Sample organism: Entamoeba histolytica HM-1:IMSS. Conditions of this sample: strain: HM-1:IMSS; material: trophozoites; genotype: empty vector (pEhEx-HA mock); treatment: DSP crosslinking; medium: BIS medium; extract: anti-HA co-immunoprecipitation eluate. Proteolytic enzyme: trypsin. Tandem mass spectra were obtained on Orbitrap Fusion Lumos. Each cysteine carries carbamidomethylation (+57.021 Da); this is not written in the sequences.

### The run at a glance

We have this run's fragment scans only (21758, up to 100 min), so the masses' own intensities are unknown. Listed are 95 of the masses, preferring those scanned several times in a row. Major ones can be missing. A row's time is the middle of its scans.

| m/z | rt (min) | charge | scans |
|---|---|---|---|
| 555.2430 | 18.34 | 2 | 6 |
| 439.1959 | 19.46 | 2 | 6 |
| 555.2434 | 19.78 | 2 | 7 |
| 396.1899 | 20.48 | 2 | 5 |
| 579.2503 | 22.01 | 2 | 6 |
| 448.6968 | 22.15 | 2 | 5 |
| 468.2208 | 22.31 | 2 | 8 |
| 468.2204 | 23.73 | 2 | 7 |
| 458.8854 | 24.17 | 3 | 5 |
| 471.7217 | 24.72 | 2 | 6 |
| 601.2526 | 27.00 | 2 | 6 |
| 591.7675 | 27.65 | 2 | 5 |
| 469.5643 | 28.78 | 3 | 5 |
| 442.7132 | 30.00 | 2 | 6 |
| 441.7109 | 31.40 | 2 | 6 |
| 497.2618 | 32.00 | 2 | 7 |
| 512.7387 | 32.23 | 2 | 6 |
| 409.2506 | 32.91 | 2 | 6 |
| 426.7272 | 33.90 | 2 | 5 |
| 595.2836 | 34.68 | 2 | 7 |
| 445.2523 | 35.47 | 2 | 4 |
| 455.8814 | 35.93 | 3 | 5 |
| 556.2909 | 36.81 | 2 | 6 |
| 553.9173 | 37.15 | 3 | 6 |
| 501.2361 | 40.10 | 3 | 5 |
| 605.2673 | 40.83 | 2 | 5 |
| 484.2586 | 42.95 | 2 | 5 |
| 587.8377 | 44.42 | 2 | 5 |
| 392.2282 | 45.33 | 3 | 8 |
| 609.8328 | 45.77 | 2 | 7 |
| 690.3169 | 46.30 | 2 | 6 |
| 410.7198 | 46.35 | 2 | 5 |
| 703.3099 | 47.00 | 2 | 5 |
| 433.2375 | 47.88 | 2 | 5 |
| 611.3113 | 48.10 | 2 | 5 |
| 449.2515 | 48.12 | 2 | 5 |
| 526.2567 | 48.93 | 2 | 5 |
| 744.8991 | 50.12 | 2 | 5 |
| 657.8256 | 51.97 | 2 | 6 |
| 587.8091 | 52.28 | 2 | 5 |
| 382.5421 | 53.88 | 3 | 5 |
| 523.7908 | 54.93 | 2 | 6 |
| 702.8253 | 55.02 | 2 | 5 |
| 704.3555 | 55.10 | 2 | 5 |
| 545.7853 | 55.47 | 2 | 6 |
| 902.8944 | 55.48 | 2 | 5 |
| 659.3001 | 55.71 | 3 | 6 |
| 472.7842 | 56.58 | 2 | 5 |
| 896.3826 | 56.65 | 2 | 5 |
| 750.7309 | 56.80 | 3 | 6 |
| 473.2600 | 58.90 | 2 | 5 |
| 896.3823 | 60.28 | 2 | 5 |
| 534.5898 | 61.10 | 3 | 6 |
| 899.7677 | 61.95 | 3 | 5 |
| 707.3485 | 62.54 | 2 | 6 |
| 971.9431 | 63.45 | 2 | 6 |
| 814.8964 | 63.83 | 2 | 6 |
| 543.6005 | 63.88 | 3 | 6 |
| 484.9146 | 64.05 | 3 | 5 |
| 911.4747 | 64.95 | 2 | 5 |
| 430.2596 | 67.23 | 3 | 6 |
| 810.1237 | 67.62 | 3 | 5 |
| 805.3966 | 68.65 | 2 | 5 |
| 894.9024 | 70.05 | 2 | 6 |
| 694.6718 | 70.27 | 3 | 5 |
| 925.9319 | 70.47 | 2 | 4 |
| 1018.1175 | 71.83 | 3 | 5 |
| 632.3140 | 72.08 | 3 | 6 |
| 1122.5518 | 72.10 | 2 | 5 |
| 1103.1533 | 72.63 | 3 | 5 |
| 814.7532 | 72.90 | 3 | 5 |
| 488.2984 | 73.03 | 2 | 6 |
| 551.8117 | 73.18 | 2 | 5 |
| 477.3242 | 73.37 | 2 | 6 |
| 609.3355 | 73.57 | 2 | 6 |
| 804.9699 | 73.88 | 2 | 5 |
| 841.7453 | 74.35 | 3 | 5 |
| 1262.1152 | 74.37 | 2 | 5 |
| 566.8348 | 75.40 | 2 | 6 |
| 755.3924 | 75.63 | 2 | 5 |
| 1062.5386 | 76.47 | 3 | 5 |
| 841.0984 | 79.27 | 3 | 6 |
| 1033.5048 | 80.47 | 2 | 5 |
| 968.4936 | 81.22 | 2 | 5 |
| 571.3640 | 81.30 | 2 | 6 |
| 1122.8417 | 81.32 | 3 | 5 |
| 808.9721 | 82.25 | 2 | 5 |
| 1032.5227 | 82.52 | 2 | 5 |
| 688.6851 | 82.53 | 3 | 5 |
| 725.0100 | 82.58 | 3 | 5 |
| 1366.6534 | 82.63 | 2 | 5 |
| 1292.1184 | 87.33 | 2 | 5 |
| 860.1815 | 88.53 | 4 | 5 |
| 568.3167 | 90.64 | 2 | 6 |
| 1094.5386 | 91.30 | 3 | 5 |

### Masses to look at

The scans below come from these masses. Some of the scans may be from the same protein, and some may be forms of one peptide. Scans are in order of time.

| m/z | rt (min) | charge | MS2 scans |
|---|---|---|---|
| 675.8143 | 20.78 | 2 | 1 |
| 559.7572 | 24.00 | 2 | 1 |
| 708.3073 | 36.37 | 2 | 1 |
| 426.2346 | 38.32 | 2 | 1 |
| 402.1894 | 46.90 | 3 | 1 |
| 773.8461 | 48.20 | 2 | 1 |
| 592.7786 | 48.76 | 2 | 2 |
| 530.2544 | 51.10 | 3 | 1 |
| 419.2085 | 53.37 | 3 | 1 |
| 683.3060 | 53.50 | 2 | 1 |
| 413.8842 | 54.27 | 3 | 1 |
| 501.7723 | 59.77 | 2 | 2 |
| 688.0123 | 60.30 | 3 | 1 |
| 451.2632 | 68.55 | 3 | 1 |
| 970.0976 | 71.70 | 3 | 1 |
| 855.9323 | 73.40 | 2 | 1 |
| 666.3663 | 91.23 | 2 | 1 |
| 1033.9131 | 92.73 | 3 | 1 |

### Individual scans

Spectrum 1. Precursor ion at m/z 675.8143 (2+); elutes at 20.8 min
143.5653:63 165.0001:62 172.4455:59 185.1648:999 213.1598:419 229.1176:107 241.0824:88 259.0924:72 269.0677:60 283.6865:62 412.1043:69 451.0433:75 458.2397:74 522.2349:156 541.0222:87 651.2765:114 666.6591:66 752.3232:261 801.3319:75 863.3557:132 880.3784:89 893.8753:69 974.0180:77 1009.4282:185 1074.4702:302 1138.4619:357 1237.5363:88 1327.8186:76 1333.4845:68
Sequences that fit:
1) IVEEQTEM(ox)NNK: 99%
Source protein: Uncharacterized protein (EHI_193430, C4M4U7)
Assignments: y4 522.2349; y5 651.2765; y6 752.3232; y7 880.3784; y8 1009.4282; y9 1138.4619; y10 1237.5363; b2 213.1598; y7-NH3 863.3557; y9-CH4SO 1074.4702; a2 185.1648; int(VE) 229.1176; int(EE-H2O) 241.0824; int(EE) 259.0924

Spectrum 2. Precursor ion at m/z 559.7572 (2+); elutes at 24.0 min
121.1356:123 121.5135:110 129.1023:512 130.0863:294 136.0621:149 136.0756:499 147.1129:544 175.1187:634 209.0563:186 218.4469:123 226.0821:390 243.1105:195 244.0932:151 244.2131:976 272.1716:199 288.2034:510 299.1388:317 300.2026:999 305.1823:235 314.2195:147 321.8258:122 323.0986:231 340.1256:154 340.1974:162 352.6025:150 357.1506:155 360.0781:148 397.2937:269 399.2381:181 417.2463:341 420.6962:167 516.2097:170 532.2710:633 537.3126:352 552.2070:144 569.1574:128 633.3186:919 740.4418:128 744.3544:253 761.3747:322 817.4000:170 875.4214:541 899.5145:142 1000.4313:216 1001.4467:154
Sequences that fit:
1) ENNQTDELR: 99%
Source protein: Uncharacterized protein (EHI_193430, C4M4U7)
Assignments: y1 175.1187; y2 288.2034; y3 417.2463; y4 532.2710; y5 633.3186; y6 761.3747; y7 875.4214; b2 244.0932; y3-H2O 399.2381; y6-NH3 744.3544; b2-H2O 226.0821; b3-H2O 340.1256; int(NNQ) 357.1506

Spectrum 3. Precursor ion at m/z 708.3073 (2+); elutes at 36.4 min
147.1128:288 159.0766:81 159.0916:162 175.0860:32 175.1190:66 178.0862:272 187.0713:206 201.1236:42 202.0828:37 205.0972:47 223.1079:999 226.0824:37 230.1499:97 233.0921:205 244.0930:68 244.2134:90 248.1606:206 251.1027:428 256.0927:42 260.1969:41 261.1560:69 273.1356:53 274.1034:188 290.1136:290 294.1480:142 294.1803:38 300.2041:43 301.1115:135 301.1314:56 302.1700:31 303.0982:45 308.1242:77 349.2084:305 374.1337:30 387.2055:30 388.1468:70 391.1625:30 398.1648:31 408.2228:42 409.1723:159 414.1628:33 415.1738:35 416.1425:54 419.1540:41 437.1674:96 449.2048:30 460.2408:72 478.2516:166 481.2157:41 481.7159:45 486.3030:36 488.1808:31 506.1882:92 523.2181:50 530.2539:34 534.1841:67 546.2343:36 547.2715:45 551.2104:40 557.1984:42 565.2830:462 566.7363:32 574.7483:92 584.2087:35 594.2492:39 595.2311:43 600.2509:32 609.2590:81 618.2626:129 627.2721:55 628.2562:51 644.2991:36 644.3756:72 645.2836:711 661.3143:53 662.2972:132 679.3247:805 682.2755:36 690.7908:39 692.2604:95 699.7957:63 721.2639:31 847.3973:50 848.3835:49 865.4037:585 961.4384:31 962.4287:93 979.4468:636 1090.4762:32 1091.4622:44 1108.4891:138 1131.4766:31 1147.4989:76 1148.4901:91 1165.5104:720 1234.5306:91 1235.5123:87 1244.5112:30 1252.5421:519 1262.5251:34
Sequences that fit:
1) YSGENWNSETTK: 99%
Source protein: Gfo/Idh/MocA-like oxidoreductase N-terminal domain-containing protein (EHI_121900, C4M5D6)
Assignments: y1 147.1128; y2 248.1606; y3 349.2084; y4 478.2516; y5 565.2830; y6 679.3247; y7 865.4037; y8 979.4468; y9 1108.4891; y10 1165.5104; y11 1252.5421; b2 251.1027; b3 308.1242; b4 437.1674; b5 551.2104; y2-H2O 230.1499; y4-H2O 460.2408; y5-H2O 547.2715; y6-H2O 661.3143; y6-NH3 662.2972; y7-H2O 847.3973; y7-NH3 848.3835; y8-H2O 961.4384; y8-NH3 962.4287; y8-NH3++ 481.7159; y9-H2O 1090.4762; y9-NH3 1091.4622; y9-NH3++ 546.2343; y10-H2O 1147.4989; y10-NH3 1148.4901; y10-NH3++ 574.7483; y11-H2O 1234.5306; y11-NH3 1235.5123; y11-NH3++ 618.2626; b2-H2O 233.0921; b3-H2O 290.1136; b4-H2O 419.1540; b5-NH3 534.1841; a2 223.1079; a4 409.1723; a5 523.2181; precursor-NH3++ 699.7957; int(GE-CO) 159.0766; int(GE) 187.0713; int(NS) 202.0828; int(EN-H2O) 226.0824; int(EN) 244.0930; int(SGE-H2O) 256.0927; int(NW-CO) 273.1356; int(SGE) 274.1034; int(NW) 301.1314; int(SGEN) 388.1468; int(NWN) 415.1738; imm. W 159.0916

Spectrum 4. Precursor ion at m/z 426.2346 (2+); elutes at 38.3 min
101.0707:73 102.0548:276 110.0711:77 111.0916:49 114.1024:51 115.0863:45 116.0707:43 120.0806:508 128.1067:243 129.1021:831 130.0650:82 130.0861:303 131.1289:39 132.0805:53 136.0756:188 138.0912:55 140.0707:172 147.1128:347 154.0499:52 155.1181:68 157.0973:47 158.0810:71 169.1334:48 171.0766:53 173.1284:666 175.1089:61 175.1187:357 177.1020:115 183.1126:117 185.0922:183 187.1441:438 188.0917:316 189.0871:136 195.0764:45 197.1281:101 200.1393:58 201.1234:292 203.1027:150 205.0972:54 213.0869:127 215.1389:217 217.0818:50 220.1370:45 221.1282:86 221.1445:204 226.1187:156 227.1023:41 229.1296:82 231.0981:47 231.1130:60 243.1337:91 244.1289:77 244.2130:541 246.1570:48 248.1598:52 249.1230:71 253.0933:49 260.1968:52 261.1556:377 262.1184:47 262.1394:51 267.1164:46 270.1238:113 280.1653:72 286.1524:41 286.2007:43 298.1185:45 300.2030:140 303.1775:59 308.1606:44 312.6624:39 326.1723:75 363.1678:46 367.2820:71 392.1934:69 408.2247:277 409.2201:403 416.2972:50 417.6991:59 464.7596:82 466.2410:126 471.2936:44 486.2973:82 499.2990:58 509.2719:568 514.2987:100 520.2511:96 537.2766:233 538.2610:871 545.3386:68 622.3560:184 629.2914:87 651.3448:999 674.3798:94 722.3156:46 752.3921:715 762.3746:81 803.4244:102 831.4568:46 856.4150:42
Sequences that fit:
1) VTIEYAR: 99%
Source protein: Gfo/Idh/MocA-like oxidoreductase N-terminal domain-containing protein (EHI_121900, C4M5D6)
Assignments: y1 175.1187; y2 246.1570; y3 409.2201; y4 538.2610; y5 651.3448; y5++ 326.1723; y6 752.3921; b2 201.1234; y2-NH3 229.1296; y3-NH3 392.1934; y4-H2O 520.2511; b2-H2O 183.1126; a2 173.1284; imm. E 102.0548; imm. Y 136.0756

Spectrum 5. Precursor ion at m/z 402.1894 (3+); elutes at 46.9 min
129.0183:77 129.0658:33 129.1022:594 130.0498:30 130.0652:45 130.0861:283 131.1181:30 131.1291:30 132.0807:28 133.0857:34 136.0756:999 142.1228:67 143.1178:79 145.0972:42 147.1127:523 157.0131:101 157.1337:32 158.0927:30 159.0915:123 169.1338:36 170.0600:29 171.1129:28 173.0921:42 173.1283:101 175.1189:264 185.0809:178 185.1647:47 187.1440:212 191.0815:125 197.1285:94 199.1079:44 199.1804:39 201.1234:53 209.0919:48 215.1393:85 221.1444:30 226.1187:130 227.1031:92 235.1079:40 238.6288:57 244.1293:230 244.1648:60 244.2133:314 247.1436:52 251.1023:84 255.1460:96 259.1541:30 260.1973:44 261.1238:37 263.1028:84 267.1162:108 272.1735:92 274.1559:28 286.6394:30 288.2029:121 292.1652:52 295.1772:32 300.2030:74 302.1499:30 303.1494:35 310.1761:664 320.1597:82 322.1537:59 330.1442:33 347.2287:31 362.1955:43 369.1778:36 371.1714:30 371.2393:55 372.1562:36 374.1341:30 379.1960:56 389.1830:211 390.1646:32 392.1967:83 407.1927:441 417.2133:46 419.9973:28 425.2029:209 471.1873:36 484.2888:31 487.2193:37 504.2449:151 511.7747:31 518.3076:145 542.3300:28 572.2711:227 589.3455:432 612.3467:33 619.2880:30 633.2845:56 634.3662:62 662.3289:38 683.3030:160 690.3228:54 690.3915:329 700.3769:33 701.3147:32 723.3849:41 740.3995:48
Sequences that fit:
1) DKYPEFDYK: 99%
Source protein: Peptidase C1A papain C-terminal domain-containing protein (EHI_152220, C4LSR0)
Assignments: y1 147.1127; y2 310.1761; y3 425.2029; y4 572.2711; y4++ 286.6394; y5 701.3147; b2 244.1293; b3 407.1927; b4 504.2449; b5 633.2845; y1-H2O 129.1022; y1-NH3 130.0861; y2-H2O 292.1652; y5-H2O 683.3030; b2-H2O 226.1187; b2-NH3 227.1031; b3-H2O 389.1830; b3-NH3 390.1646; b4-NH3 487.2193; a3 379.1960; int(FD-CO) 235.1079; int(YP) 261.1238; int(FD) 263.1028; imm. Y 136.0756
Likely also present: ITAFVPR/2 at m/z 402.24, with y1 175.1189; b2 215.1393; y2 272.1735; y3 371.2393; y4 518.3076; y5 589.3455; y6 690.3915

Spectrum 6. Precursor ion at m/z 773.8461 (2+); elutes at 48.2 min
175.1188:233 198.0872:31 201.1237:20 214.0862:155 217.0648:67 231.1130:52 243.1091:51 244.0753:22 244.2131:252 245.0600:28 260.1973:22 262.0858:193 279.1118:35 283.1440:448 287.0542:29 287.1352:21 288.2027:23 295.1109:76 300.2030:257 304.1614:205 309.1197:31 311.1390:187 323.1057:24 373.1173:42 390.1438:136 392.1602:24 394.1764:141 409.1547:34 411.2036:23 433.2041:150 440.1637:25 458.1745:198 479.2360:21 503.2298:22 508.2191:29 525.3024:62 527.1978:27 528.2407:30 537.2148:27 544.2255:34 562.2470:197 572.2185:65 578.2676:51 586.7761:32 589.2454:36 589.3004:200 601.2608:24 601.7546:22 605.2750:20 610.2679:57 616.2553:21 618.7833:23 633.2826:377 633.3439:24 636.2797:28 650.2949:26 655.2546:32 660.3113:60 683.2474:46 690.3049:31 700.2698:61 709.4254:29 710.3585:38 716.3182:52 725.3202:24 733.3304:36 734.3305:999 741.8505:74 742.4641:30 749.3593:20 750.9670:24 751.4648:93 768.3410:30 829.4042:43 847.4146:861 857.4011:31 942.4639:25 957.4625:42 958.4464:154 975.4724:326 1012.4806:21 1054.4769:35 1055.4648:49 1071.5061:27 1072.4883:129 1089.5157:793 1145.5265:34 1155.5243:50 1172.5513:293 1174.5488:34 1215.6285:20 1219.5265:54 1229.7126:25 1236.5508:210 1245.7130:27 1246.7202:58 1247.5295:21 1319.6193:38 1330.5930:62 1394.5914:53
Sequences that fit:
1) YFM(ox)NQLTAEEER: 99%
Source protein: Peptidase C1A papain C-terminal domain-containing protein (EHI_152220, C4LSR0)
Assignments: y1 175.1188; y2 304.1614; y3 433.2041; y4 562.2470; y5 633.2826; y6 734.3305; y7 847.4146; y8 975.4724; y9 1089.5157; y10 1236.5508; y10++ 618.7833; b2 311.1390; b3 458.1745; b4 572.2185; b5 700.2698; y2-NH3 287.1352; y5-NH3 616.2553; y6-H2O 716.3182; y7-H2O 829.4042; y8-H2O 957.4625; y8-NH3 958.4464; y8-H2O++ 479.2360; y9-H2O 1071.5061; y9-NH3 1072.4883; y10-CH4SO 1172.5513; y10-NH3 1219.5265; y10-CH4SO++ 586.7761; y10-NH3++ 610.2679; y11-CH4SO 1319.6193; b3-CH4SO 394.1764; b3-H2O 440.1637; b4-CH4SO 508.2191; b5-CH4SO 636.2797; b5-NH3 683.2474; b6-CH4SO 749.3593; a2 283.1440; a4 544.2255; precursor-CH4SO++ 741.8505; int(NQ) 243.1091; int(M(ox)N) 262.0858; int(FM(ox)) 295.1109; int(M(ox)NQ) 390.1438; int(FM(ox)N) 409.1547; int(M(ox)NQL) 503.2298; int(FM(ox)NQ) 537.2148

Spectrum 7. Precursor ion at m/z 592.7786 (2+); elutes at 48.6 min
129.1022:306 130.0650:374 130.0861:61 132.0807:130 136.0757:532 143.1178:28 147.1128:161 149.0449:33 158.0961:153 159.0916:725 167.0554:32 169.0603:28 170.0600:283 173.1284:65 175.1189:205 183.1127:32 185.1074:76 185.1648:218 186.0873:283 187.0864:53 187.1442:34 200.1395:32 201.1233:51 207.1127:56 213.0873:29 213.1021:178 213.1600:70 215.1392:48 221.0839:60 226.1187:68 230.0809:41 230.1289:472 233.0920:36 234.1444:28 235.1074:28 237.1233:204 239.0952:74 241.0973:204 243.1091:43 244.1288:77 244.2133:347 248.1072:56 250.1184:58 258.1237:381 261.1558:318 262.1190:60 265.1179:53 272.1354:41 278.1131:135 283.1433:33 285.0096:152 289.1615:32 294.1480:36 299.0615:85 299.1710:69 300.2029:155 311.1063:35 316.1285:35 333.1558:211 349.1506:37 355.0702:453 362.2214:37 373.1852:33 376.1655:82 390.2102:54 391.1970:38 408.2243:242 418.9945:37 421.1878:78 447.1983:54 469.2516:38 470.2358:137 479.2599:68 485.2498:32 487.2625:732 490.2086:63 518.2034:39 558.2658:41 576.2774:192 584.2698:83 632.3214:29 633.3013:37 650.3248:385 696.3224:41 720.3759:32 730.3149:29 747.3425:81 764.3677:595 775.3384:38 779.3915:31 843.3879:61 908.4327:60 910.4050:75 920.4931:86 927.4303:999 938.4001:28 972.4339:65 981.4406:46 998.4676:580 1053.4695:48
Sequences that fit:
1) WAYNYPTNR: 99%
Source protein: Peptidase C1A papain C-terminal domain-containing protein (EHI_152220, C4LSR0)
Assignments: y1 175.1189; y2 289.1615; y3 390.2102; y4 487.2625; y5 650.3248; y6 764.3677; y7 927.4303; y8 998.4676; b2 258.1237; b3 421.1878; y2-NH3 272.1354; y3-NH3 373.1852; y4-H2O 469.2516; y4-NH3 470.2358; y5-NH3 633.3013; y6-NH3 747.3425; y7-NH3 910.4050; y8-NH3 981.4406; b4-NH3 518.2034; a2 230.1289; precursor-NH3++ 584.2698; int(AY-CO) 207.1127; int(AY) 235.1074; int(YN-CO) 250.1184; int(YN) 278.1131; int(AYN) 349.1506; imm. Y 136.0757; imm. W 159.0916

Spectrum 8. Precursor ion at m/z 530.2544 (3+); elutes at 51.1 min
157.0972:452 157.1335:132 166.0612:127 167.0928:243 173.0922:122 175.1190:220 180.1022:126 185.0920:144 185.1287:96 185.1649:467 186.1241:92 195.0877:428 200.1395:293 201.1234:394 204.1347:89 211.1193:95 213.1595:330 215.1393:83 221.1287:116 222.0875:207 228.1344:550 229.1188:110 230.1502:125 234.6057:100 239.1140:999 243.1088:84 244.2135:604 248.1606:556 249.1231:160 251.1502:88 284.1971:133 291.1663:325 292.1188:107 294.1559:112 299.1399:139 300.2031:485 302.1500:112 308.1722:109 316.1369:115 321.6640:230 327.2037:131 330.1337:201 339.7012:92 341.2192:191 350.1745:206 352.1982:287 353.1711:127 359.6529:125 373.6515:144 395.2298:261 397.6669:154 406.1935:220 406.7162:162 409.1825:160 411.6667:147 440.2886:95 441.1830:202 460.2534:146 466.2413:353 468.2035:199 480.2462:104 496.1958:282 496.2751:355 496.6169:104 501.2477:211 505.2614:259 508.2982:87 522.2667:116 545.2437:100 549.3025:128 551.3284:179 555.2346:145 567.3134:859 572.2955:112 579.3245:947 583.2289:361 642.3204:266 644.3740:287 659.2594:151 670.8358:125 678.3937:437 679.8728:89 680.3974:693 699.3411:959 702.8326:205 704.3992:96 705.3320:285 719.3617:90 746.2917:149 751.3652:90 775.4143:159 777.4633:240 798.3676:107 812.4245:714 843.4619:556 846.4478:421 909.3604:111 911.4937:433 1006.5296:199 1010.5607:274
Sequences that fit:
1) SPM(ox)NHYYIATFTK: 99%
Source protein: Peptidase C1A papain C-terminal domain-containing protein (EHI_152220, C4LSR0)
Assignments: y2 248.1606; y3 395.2298; y4 496.2751; y5 567.3134; y6 680.3974; y7 843.4619; y8 1006.5296; y9++ 572.2955; y11++ 702.8326; y12++ 751.3652; b2 185.0920; b5 583.2289; b5++ 292.1188; b6 746.2917; b6++ 373.6515; b7 909.3604; y2-H2O 230.1502; y5-H2O 549.3025; y11-CH4SO++ 670.8358; y12-CH4SO++ 719.3617; a2 157.0972; a5 555.2346; int(PM(ox)NH) 496.1958; int(PM(ox)NHY) 659.2594

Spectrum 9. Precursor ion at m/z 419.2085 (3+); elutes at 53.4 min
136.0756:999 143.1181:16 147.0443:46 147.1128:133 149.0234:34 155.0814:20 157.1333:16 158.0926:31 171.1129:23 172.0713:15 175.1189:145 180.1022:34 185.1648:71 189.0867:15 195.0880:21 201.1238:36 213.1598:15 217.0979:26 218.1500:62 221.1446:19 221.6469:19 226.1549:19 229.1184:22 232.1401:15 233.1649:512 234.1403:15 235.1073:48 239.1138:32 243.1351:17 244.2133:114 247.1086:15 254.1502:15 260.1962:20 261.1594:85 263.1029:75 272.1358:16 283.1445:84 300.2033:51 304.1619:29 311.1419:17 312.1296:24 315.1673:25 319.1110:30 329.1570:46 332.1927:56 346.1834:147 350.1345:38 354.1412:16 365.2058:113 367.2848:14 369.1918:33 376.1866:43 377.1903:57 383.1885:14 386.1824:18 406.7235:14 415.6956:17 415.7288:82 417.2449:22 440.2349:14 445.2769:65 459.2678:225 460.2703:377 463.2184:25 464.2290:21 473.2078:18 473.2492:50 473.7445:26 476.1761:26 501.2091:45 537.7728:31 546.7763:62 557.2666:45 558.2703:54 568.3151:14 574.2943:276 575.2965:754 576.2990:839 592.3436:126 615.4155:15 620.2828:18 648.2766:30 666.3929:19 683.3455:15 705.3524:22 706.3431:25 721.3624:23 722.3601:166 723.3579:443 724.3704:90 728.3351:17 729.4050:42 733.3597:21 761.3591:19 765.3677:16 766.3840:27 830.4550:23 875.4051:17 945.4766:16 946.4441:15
Sequences that fit:
1) YFDTHFINAK: 99%
Source protein: Gfo/Idh/MocA-like oxidoreductase N-terminal domain-containing protein (EHI_121900, C4M5D6)
Assignments: y1 147.1128; y2 218.1500; y3 332.1927; y4 445.2769; y5 592.3436; y6 729.4050; y6++ 365.2058; y7 830.4550; y7++ 415.7288; y8 945.4766; y8++ 473.2492; y9++ 546.7763; b2 311.1419; y2-NH3 201.1238; y3-NH3 315.1673; y7-H2O++ 406.7235; y9-H2O++ 537.7728; a2 283.1445; int(DTH) 354.1412; int(THF) 386.1824; int(FDTH) 501.2091; imm. Y 136.0756
Likely also present: LFDIGNR/2 at m/z 417.73, with y1 175.1189; b2 261.1594; y3 346.1834; b3 376.1866; y4 459.2678; y5 574.2943; y6 721.3624

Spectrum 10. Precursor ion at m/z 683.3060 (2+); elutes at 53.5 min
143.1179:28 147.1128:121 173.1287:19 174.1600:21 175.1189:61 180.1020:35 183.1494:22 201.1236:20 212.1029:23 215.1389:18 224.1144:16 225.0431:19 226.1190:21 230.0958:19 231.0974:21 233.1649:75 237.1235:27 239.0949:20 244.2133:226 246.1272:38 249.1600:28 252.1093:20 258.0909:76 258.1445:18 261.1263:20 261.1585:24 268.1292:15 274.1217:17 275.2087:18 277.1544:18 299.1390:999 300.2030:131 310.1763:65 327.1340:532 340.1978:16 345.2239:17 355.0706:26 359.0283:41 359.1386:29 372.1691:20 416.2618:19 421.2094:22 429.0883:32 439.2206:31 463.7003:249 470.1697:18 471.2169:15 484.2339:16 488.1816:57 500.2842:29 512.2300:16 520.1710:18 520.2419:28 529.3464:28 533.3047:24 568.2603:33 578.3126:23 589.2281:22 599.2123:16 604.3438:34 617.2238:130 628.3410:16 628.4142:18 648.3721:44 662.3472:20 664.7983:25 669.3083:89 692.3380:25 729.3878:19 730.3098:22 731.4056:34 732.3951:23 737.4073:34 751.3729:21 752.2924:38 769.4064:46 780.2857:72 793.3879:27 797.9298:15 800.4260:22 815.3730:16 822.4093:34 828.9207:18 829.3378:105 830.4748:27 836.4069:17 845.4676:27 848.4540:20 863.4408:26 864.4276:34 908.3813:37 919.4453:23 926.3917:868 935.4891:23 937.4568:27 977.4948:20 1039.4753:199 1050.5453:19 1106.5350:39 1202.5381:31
Sequences that fit:
1) YYLPCTEEYK: 99%
Source protein: Peptidase C1A papain C-terminal domain-containing protein (EHI_152220, C4LSR0)
Assignments: y1 147.1128; y2 310.1763; y3 439.2206; y4 568.2603; y5 669.3083; y6 829.3378; y7 926.3917; y7++ 463.7003; y8 1039.4753; y8++ 520.2419; y9 1202.5381; b2 327.1340; y3-H2O 421.2094; y7-H2O 908.3813; a2 299.1390; int(PC-CO) 230.0958; int(TE) 231.0974; int(YL-CO) 249.1600; int(PC) 258.0909; int(YL) 277.1544; int(PCT) 359.1386; int(PCTE) 488.1816; int(CTEE) 520.1710; int(PCTEE) 617.2238; int(PCTEEY) 780.2857

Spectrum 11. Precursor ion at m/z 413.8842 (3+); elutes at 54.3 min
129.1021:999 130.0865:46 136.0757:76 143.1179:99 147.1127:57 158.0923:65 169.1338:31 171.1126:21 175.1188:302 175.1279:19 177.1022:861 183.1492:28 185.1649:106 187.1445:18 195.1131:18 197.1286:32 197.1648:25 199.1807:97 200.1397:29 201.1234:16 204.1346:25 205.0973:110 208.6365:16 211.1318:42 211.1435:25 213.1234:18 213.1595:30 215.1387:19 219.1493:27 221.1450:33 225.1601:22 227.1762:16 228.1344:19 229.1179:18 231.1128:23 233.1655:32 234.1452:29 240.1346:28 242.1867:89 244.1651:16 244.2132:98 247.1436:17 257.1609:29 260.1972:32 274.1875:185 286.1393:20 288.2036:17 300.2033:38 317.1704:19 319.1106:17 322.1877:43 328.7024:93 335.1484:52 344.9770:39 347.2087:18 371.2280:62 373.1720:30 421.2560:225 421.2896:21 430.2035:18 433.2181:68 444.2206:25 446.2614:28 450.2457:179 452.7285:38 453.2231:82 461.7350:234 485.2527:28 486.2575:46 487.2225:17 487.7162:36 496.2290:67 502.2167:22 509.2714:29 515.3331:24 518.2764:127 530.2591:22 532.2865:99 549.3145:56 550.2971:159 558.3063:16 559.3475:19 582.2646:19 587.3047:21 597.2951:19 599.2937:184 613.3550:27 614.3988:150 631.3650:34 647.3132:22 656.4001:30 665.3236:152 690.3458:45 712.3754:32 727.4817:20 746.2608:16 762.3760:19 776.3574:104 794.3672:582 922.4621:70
Sequences that fit:
1) GFLKEDEFVR: 99%
Source protein: Peptidase C1A papain C-terminal domain-containing protein (EHI_152220, C4LSR0)
Assignments: y1 175.1188; y2 274.1875; y3 421.2560; y3++ 211.1318; y4 550.2971; y5 665.3236; y6 794.3672; y7 922.4621; y7++ 461.7350; y8++ 518.2764; b2 205.0973; b6 690.3458; y1-NH3 158.0923; y2-NH3 257.1609; y4-H2O 532.2865; y5-H2O 647.3132; y6-H2O 776.3574; y7-H2O++ 452.7285; y7-NH3++ 453.2231; y8-H2O++ 509.2714; a2 177.1022; int(FV-CO) 219.1493; int(LK) 242.1867; int(FV) 247.1436; int(LKE) 371.2280; int(KED) 373.1720; int(LKED) 486.2575; int(KEDE) 502.2167

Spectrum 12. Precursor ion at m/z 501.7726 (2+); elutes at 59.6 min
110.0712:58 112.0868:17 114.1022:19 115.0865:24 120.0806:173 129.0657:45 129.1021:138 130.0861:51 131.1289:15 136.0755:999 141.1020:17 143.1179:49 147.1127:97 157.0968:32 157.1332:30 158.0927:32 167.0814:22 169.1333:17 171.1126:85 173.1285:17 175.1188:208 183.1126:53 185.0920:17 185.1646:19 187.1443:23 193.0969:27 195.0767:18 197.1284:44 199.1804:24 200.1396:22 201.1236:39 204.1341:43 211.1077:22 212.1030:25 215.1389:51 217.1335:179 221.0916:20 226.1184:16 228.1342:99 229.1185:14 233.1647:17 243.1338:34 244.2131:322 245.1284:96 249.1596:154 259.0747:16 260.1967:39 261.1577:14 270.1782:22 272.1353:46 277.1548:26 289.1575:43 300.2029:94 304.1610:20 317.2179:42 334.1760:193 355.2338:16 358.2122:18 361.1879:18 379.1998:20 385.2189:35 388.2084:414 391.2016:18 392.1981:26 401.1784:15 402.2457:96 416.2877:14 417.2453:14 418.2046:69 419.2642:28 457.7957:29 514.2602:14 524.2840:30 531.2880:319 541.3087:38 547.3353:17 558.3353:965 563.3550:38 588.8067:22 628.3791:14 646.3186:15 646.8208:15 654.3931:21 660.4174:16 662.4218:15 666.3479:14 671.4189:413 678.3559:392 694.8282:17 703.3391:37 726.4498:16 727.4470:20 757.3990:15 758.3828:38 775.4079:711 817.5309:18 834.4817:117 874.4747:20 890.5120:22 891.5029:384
Sequences that fit:
1) AGVPFLNER: 99%
Source protein: Peptidase C1A papain C-terminal domain-containing protein (EHI_152220, C4LSR0)
Assignments: y1 175.1188; y2 304.1610; y3 418.2046; y4 531.2880; y5 678.3559; y6 775.4079; y6++ 388.2084; y7 874.4747; b2 129.0657; b3 228.1342; y1-NH3 158.0927; y3-NH3 401.1784; y4-NH3 514.2602; y6-H2O 757.3990; y6-NH3 758.3828; y6-H2O++ 379.1998; a3 200.1396; int(PFL) 358.2122; imm. R-NH3 112.0868; imm. F 120.0806
Likely also present: LNNVFVIGK/2 at m/z 502.30, with y1 147.1127; y2 204.1341; y3 317.2179; y4 416.2877; y5 563.3550; y6 662.4218; y8 890.5120

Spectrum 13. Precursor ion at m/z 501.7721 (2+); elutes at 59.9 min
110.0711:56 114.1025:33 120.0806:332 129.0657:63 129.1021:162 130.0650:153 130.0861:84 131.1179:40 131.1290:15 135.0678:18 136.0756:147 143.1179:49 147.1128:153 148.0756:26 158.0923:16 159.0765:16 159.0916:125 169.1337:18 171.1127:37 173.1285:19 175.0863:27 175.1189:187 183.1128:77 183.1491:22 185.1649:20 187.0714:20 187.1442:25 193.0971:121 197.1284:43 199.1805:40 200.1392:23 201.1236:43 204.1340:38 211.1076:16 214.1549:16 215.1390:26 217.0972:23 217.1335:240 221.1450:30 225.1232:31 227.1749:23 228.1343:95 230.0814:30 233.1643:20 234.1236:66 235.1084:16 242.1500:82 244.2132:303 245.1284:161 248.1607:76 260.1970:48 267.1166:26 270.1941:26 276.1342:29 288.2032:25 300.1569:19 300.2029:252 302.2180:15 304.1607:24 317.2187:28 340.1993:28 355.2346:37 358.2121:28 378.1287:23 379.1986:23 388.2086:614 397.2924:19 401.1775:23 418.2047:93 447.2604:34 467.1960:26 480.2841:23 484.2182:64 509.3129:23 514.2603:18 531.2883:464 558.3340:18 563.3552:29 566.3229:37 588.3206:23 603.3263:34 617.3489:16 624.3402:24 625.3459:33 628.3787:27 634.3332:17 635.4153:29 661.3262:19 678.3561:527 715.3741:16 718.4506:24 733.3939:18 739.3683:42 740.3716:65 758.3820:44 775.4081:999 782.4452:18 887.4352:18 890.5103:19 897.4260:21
The same precursor as scan 12 and at about the same time. Recurring here: that scan's b3, y1, y2, y3, y4, y5, y6 and y6++.
Sequences that fit:
1) AGVPFLNER: 99%
Source protein: Peptidase C1A papain C-terminal domain-containing protein (EHI_152220, C4LSR0)
Assignments: y1 175.1189; y2 304.1607; y3 418.2047; y4 531.2883; y5 678.3561; y6 775.4081; y6++ 388.2086; b2 129.0657; b3 228.1343; y1-NH3 158.0923; y3-NH3 401.1775; y4-NH3 514.2603; y5-NH3 661.3262; y6-NH3 758.3820; y6-H2O++ 379.1986; a3 200.1392; int(VP-CO) 169.1337; int(VP) 197.1284; int(PF-CO) 217.1335; int(PF) 245.1284; int(PFL) 358.2121; imm. F 120.0806

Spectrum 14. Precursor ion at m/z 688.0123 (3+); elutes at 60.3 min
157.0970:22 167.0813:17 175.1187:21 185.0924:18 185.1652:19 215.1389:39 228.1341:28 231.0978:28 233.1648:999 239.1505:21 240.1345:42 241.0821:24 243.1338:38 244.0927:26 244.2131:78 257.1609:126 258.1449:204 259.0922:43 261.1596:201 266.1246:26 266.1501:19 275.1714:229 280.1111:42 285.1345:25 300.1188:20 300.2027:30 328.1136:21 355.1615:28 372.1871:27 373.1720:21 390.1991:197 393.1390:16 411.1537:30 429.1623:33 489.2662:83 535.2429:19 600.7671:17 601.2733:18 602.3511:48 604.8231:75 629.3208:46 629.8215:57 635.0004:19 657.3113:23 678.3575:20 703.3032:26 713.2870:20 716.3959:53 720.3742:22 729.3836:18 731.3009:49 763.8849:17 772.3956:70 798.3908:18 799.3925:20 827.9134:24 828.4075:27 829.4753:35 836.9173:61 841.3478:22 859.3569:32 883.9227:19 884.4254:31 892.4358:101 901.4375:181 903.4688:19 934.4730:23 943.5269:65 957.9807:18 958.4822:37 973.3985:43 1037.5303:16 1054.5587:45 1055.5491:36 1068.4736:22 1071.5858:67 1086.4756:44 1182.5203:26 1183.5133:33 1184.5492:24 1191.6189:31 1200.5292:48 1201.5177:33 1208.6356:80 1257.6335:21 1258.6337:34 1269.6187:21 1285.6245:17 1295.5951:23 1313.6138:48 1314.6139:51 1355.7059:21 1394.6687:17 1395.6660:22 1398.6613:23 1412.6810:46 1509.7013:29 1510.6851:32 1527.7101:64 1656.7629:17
Sequences that fit:
1) FIEESTFHQNLNLVDQK: 99%
Source protein: Peptidase C1A papain C-terminal domain-containing protein (EHI_152220, C4LSR0)
Assignments: y2 275.1714; y4 489.2662; y5 602.3511; y6 716.3959; y7 829.4753; y8 943.5269; y9 1071.5858; y10 1208.6356; y10++ 604.8231; y11 1355.7059; y11++ 678.3575; y13++ 772.3956; y15++ 901.4375; y16++ 957.9807; b2 261.1596; b3 390.1991; b14++ 836.9173; y2-H2O 257.1609; y2-NH3 258.1449; y3-NH3 373.1720; y9-NH3 1054.5587; y10-NH3 1191.6189; y12-NH3++ 720.3742; y13-NH3++ 763.8849; y15-H2O++ 892.4358; b3-H2O 372.1871; b14-H2O++ 827.9134; b14-NH3++ 828.4075; a2 233.1648; int(IE-CO) 215.1389; int(NL) 228.1341; int(EE-CO) 231.0978; int(EE-H2O) 241.0821; int(IE) 243.1338; int(DQ) 244.0927; int(EE) 259.0922; int(HQ) 266.1246; int(FH) 285.1345; y16++ isotope 958.4822

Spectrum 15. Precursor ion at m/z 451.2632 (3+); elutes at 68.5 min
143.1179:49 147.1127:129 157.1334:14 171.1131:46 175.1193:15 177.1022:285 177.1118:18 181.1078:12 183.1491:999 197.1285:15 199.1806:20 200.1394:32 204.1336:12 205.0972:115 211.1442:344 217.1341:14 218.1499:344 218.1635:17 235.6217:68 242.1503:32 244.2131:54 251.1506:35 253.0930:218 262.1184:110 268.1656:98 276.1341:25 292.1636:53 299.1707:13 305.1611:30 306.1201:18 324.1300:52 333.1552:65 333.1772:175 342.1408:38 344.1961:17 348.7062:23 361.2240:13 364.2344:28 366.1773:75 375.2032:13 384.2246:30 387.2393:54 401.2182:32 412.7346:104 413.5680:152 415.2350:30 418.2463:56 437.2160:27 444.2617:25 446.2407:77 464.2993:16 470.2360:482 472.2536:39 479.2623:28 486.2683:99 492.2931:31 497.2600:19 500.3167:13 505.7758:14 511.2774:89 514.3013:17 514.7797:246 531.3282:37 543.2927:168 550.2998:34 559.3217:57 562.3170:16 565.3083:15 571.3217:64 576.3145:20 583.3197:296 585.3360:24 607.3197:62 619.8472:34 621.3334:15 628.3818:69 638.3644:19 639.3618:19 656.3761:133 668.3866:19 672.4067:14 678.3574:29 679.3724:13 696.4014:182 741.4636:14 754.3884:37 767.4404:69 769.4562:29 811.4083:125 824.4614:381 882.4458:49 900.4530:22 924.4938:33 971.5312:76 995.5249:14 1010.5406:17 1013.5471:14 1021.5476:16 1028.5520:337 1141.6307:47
Sequences that fit:
1) IPIGFGALIHDAK: 99%
Source protein: Peptidase C1A papain C-terminal domain-containing protein (EHI_152220, C4LSR0)
Assignments: y1 147.1127; y2 218.1499; y3 333.1772; y4 470.2360; y4++ 235.6217; y5 583.3197; y5++ 292.1636; y6 696.4014; y6++ 348.7062; y7 767.4404; y7++ 384.2246; y8 824.4614; y8++ 412.7346; y9 971.5312; y9++ 486.2683; y10 1028.5520; y10++ 514.7797; y11 1141.6307; y11++ 571.3217; y12++ 619.8472; y12+++ 413.5680; b2 211.1442; b6 585.3360; b7 656.3761; b8 769.4562; y2-H2O 200.1394; y5-H2O 565.3083; y6-NH3 679.3724; y10-H2O 1010.5406; y10-H2O++ 505.7758; y11-H2O++ 562.3170; b7-H2O 638.3644; a2 183.1491; a7 628.3818; a8 741.4636; int(IG-CO) 143.1179; int(IG) 171.1131; int(GF-CO) 177.1022; int(GF) 205.0972; int(GAL) 242.1503; int(IH) 251.1506; int(HD) 253.0930; int(GFG) 262.1184; int(PIG) 268.1656; int(FGA) 276.1341; int(HDA) 324.1300; int(GFGA) 333.1552; int(LIH) 364.2344; int(IHD) 366.1773; int(IGFG) 375.2032; int(PIGF) 415.2350; int(IHDA) 437.2160; int(PIGFG) 472.2536; int(LIHD) 479.2623; int(PIGFGA) 543.2927

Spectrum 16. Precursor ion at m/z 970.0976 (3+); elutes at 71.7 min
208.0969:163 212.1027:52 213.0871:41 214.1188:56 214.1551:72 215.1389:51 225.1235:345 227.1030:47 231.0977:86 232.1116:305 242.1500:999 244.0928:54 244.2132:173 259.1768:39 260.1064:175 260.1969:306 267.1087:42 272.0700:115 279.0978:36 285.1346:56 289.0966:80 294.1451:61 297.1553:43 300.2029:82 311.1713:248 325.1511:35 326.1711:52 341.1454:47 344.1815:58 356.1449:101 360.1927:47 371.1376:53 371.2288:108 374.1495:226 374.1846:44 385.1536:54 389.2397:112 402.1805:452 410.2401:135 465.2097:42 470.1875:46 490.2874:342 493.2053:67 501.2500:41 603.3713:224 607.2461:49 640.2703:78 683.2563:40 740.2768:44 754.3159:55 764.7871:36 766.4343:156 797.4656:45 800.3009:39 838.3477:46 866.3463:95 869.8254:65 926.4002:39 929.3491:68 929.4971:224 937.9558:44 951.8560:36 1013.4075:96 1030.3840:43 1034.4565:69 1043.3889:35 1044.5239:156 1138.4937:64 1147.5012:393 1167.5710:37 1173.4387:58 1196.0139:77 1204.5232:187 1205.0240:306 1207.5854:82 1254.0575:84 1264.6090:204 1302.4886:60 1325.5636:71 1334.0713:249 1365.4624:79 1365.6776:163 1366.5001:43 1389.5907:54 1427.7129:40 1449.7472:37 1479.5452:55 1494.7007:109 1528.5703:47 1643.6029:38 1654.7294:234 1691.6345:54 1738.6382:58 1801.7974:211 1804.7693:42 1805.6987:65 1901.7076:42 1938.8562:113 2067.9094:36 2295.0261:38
Sequences that fit:
1) LQCVNPEEHFCETGYDYYLTELK: 99%
Source protein: Peptidase C1A papain C-terminal domain-containing protein (EHI_152220, C4LSR0)
Assignments: y2 260.1969; y3 389.2397; y4 490.2874; y5 603.3713; y6 766.4343; y7 929.4971; y8 1044.5239; y9 1207.5854; y10 1264.6090; y12 1494.7007; y13 1654.7294; y14 1801.7974; y15 1938.8562; y16 2067.9094; y16++ 1034.4565; y18++ 1147.5012; y19++ 1204.5232; y20++ 1254.0575; y21++ 1334.0713; b2 242.1500; b3 402.1805; b4 501.2500; y3-H2O 371.2288; y18-H2O++ 1138.4937; y19-NH3++ 1196.0139; y21-NH3++ 1325.5636; y22-NH3++ 1389.5907; b2-NH3 225.1235; b3-NH3 385.1536; a2 214.1551; a3 374.1846; int(NP) 212.1027; int(ET-H2O) 213.0871; int(VN) 214.1188; int(LT) 215.1389; int(PE) 227.1030; int(ET) 231.0977; int(CV-CO) 232.1116; int(CV) 260.1064; int(EH) 267.1087; int(YD) 279.0978; int(HF) 285.1346; int(QC) 289.0966; int(VNP) 311.1713; int(LTE-H2O) 326.1711; int(NPE) 341.1454; int(LTE) 344.1815; int(PEE) 356.1449; int(CVN) 374.1495; int(NPEE) 470.1875; int(PEEH) 493.2053; int(PEEHF) 640.2703; int(PEEHFC) 800.3009; y19++ isotope 1205.0240

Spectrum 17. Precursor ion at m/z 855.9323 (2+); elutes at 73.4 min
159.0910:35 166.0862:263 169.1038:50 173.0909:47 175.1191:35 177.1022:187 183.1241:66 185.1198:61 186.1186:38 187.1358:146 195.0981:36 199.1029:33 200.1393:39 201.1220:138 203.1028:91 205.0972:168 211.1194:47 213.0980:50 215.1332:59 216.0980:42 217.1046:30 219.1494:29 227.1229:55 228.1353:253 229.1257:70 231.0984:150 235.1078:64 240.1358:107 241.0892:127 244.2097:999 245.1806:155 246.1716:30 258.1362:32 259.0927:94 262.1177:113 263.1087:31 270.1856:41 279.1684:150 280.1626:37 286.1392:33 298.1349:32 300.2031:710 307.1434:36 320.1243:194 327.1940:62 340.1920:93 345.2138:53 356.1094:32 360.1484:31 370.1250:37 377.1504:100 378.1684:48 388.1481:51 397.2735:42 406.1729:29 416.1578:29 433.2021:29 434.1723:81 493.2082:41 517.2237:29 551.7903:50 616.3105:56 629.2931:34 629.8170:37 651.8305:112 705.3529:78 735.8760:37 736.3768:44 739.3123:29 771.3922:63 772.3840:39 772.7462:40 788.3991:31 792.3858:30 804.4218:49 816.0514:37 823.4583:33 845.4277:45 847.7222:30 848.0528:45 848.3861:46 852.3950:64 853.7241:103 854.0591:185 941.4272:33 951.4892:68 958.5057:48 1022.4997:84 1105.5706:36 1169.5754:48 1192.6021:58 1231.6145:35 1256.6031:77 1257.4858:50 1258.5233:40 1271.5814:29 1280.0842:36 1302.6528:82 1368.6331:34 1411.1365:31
Sequences that fit:
1) LNVQSFGILM(ox)VDACK: 90%
Source protein: Peptidase C1A papain C-terminal domain-containing protein (EHI_152220, C4LSR0)
Assignments: y2 307.1434; y4 493.2082; y6 739.3123; y7 852.3950; y9 1022.4997; y10 1169.5754; y11 1256.6031; b2 228.1353; y7-CH4SO 788.3991; y9-CH4SO 958.5057; y10-CH4SO 1105.5706; y11-CH4SO 1192.6021; a2 200.1393

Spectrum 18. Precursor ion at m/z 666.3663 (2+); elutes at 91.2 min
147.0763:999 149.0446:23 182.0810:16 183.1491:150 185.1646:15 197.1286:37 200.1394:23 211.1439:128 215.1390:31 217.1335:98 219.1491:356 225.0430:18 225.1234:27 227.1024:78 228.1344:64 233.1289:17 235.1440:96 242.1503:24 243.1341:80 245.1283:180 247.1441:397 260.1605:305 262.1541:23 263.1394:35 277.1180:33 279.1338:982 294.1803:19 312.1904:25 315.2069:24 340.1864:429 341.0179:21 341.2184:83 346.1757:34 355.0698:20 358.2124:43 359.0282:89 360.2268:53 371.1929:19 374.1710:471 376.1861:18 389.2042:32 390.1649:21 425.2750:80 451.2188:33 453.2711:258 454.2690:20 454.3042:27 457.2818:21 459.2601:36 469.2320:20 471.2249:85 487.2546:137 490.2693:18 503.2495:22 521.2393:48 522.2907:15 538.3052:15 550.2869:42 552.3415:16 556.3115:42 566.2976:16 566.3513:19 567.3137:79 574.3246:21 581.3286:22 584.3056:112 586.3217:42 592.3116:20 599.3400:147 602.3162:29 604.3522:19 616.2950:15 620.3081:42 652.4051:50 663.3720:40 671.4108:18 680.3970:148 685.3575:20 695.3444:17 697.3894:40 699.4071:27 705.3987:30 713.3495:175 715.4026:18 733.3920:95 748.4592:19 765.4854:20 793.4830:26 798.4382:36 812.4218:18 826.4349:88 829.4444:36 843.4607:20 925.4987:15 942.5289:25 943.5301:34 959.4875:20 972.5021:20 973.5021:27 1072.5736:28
Sequences that fit:
1) FVLPFEPIELQ: 99%
Source protein: Gfo/Idh/MocA-like oxidoreductase N-terminal domain-containing protein (EHI_121900, C4M5D6)
Assignments: y1 147.0763; y2 260.1605; y3 389.2042; y5 599.3400; y8 972.5021; b2 247.1441; b3 360.2268; b4 457.2818; b5 604.3522; b6 733.3920; b8 943.5301; b9 1072.5736; y2-H2O 242.1503; y2-NH3 243.1341; y3-H2O 371.1929; y5-H2O 581.3286; a2 219.1491; a6 705.3987; int(EPI) 340.1864; int(LPF) 358.2124; int(PFE) 374.1710; int(PIEL) 453.2711; int(EPIE) 469.2320; int(PFEP) 471.2249; int(LPFE) 487.2546; int(PFEPI) 584.3056; int(PFEPIE) 713.3495

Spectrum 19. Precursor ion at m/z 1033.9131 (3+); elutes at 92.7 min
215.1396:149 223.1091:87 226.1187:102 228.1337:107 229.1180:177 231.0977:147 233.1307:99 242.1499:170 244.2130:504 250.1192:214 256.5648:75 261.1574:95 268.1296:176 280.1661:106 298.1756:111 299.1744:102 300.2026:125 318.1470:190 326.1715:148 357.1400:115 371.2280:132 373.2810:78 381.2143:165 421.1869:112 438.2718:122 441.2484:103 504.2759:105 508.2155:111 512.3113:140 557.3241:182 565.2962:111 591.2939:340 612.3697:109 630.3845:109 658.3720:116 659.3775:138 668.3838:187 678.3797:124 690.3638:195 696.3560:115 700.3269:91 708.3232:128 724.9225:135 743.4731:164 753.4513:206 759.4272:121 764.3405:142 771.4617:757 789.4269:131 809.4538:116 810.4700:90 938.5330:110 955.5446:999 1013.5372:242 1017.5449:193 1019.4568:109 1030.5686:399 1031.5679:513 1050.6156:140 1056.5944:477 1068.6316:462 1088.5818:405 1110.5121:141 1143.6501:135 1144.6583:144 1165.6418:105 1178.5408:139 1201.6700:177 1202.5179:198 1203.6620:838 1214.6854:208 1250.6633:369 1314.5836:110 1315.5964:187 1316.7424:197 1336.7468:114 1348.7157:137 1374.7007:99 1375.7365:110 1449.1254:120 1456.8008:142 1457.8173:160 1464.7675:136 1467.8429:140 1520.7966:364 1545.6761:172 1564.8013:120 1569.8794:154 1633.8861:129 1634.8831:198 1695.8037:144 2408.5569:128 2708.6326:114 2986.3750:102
Sequences that fit:
1) KVDTITLPSLPTSIIGM(ox)IFTPVEEQLIK: 90%
Source protein: Peptidase C1A papain C-terminal domain-containing protein (EHI_152220, C4LSR0)
Assignments: y3 373.2810; y5 630.3845; y6 759.4272; y9 1056.5944; y10 1203.6620; y11 1316.7424; y13 1520.7966; y14 1633.8861; b5 557.3241; b6 658.3720; b7 771.4617; b9 955.5446; b10 1068.6316; y5-H2O 612.3697; y13-CH4SO 1456.8008; y14-CH4SO 1569.8794; b3-NH3 326.1715; b7-H2O 753.4513; b10-H2O 1050.6156; b13-NH3 1336.7468; b13-H2O++ 668.3838; b14-H2O++ 724.9225; b16-NH3++ 810.4700; int(LPS-H2O) 280.1661; int(LPS) 298.1756; int(IGM(ox)) 318.1470; int(SIIG) 371.2280; int(PTSII) 512.3113; int(PVEEQL) 696.3560; y14 isotope 1634.8831
Likely also present: SGETEDTFIADLVVGLNCK/2 at m/z 1034.50, with y3 421.1869; y5 591.2939; y6 690.3638; y7 789.4269; y9 1017.5449; y10 1088.5818; y14 1564.8013

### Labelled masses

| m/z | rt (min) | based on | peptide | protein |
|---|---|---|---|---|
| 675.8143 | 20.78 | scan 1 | IVEEQTEM(ox)NNK | Uncharacterized protein (C4M4U7) |
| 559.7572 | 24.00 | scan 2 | ENNQTDELR | Uncharacterized protein (C4M4U7) |
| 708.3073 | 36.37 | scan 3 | YSGENWNSETTK | Gfo/Idh/MocA-like oxidoreductase N-terminal domain-containing protein (C4M5D6) |
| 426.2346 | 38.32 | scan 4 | VTIEYAR | Gfo/Idh/MocA-like oxidoreductase N-terminal domain-containing protein (C4M5D6) |
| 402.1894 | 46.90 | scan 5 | DKYPEFDYK | Peptidase C1A papain C-terminal domain-containing protein (C4LSR0) |
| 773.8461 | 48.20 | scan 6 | YFM(ox)NQLTAEEER | Peptidase C1A papain C-terminal domain-containing protein (C4LSR0) |
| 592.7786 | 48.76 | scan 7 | WAYNYPTNR | Peptidase C1A papain C-terminal domain-containing protein (C4LSR0) |
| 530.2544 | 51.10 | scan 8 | SPM(ox)NHYYIATFTK | Peptidase C1A papain C-terminal domain-containing protein (C4LSR0) |
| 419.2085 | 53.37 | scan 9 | YFDTHFINAK | Gfo/Idh/MocA-like oxidoreductase N-terminal domain-containing protein (C4M5D6) |
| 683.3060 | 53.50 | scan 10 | YYLPCTEEYK | Peptidase C1A papain C-terminal domain-containing protein (C4LSR0) |
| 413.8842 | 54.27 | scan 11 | GFLKEDEFVR | Peptidase C1A papain C-terminal domain-containing protein (C4LSR0) |
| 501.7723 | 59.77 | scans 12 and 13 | AGVPFLNER | Peptidase C1A papain C-terminal domain-containing protein (C4LSR0) |
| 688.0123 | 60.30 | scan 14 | FIEESTFHQNLNLVDQK | Peptidase C1A papain C-terminal domain-containing protein (C4LSR0) |
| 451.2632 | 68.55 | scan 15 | IPIGFGALIHDAK | Peptidase C1A papain C-terminal domain-containing protein (C4LSR0) |
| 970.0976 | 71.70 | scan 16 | LQCVNPEEHFCETGYDYYLTELK | Peptidase C1A papain C-terminal domain-containing protein (C4LSR0) |
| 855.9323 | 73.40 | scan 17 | LNVQSFGILM(ox)VDACK | Peptidase C1A papain C-terminal domain-containing protein (C4LSR0) |
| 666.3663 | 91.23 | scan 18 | FVLPFEPIELQ | Gfo/Idh/MocA-like oxidoreductase N-terminal domain-containing protein (C4M5D6) |
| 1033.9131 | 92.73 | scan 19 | KVDTITLPSLPTSIIGM(ox)IFTPVEEQLIK | Peptidase C1A papain C-terminal domain-containing protein (C4LSR0) |

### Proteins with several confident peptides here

- Scans 1 and 2: 2 peptides of Uncharacterized protein (EHI_193430, C4M4U7). These scans cover residues 87-95 and 231-241 of its 267 residues.
- Scans 3, 4, 9 and 18: 4 peptides of Gfo/Idh/MocA-like oxidoreductase N-terminal domain-containing protein (EHI_121900, C4M5D6). These scans cover residues 99-108, 184-190, 271-282 and 290-300 of its 300 residues.
- Scans 5, 6, 7, 8, 10, 11, 12, 13, 14, 15, 16, 17 and 19: 12 peptides of Peptidase C1A papain C-terminal domain-containing protein (EHI_152220, C4LSR0). These scans cover residues 21-29, 59-83, 174-196, 297-308, 347-369, 374-386, 393-420 and 467-501 of its 502 residues.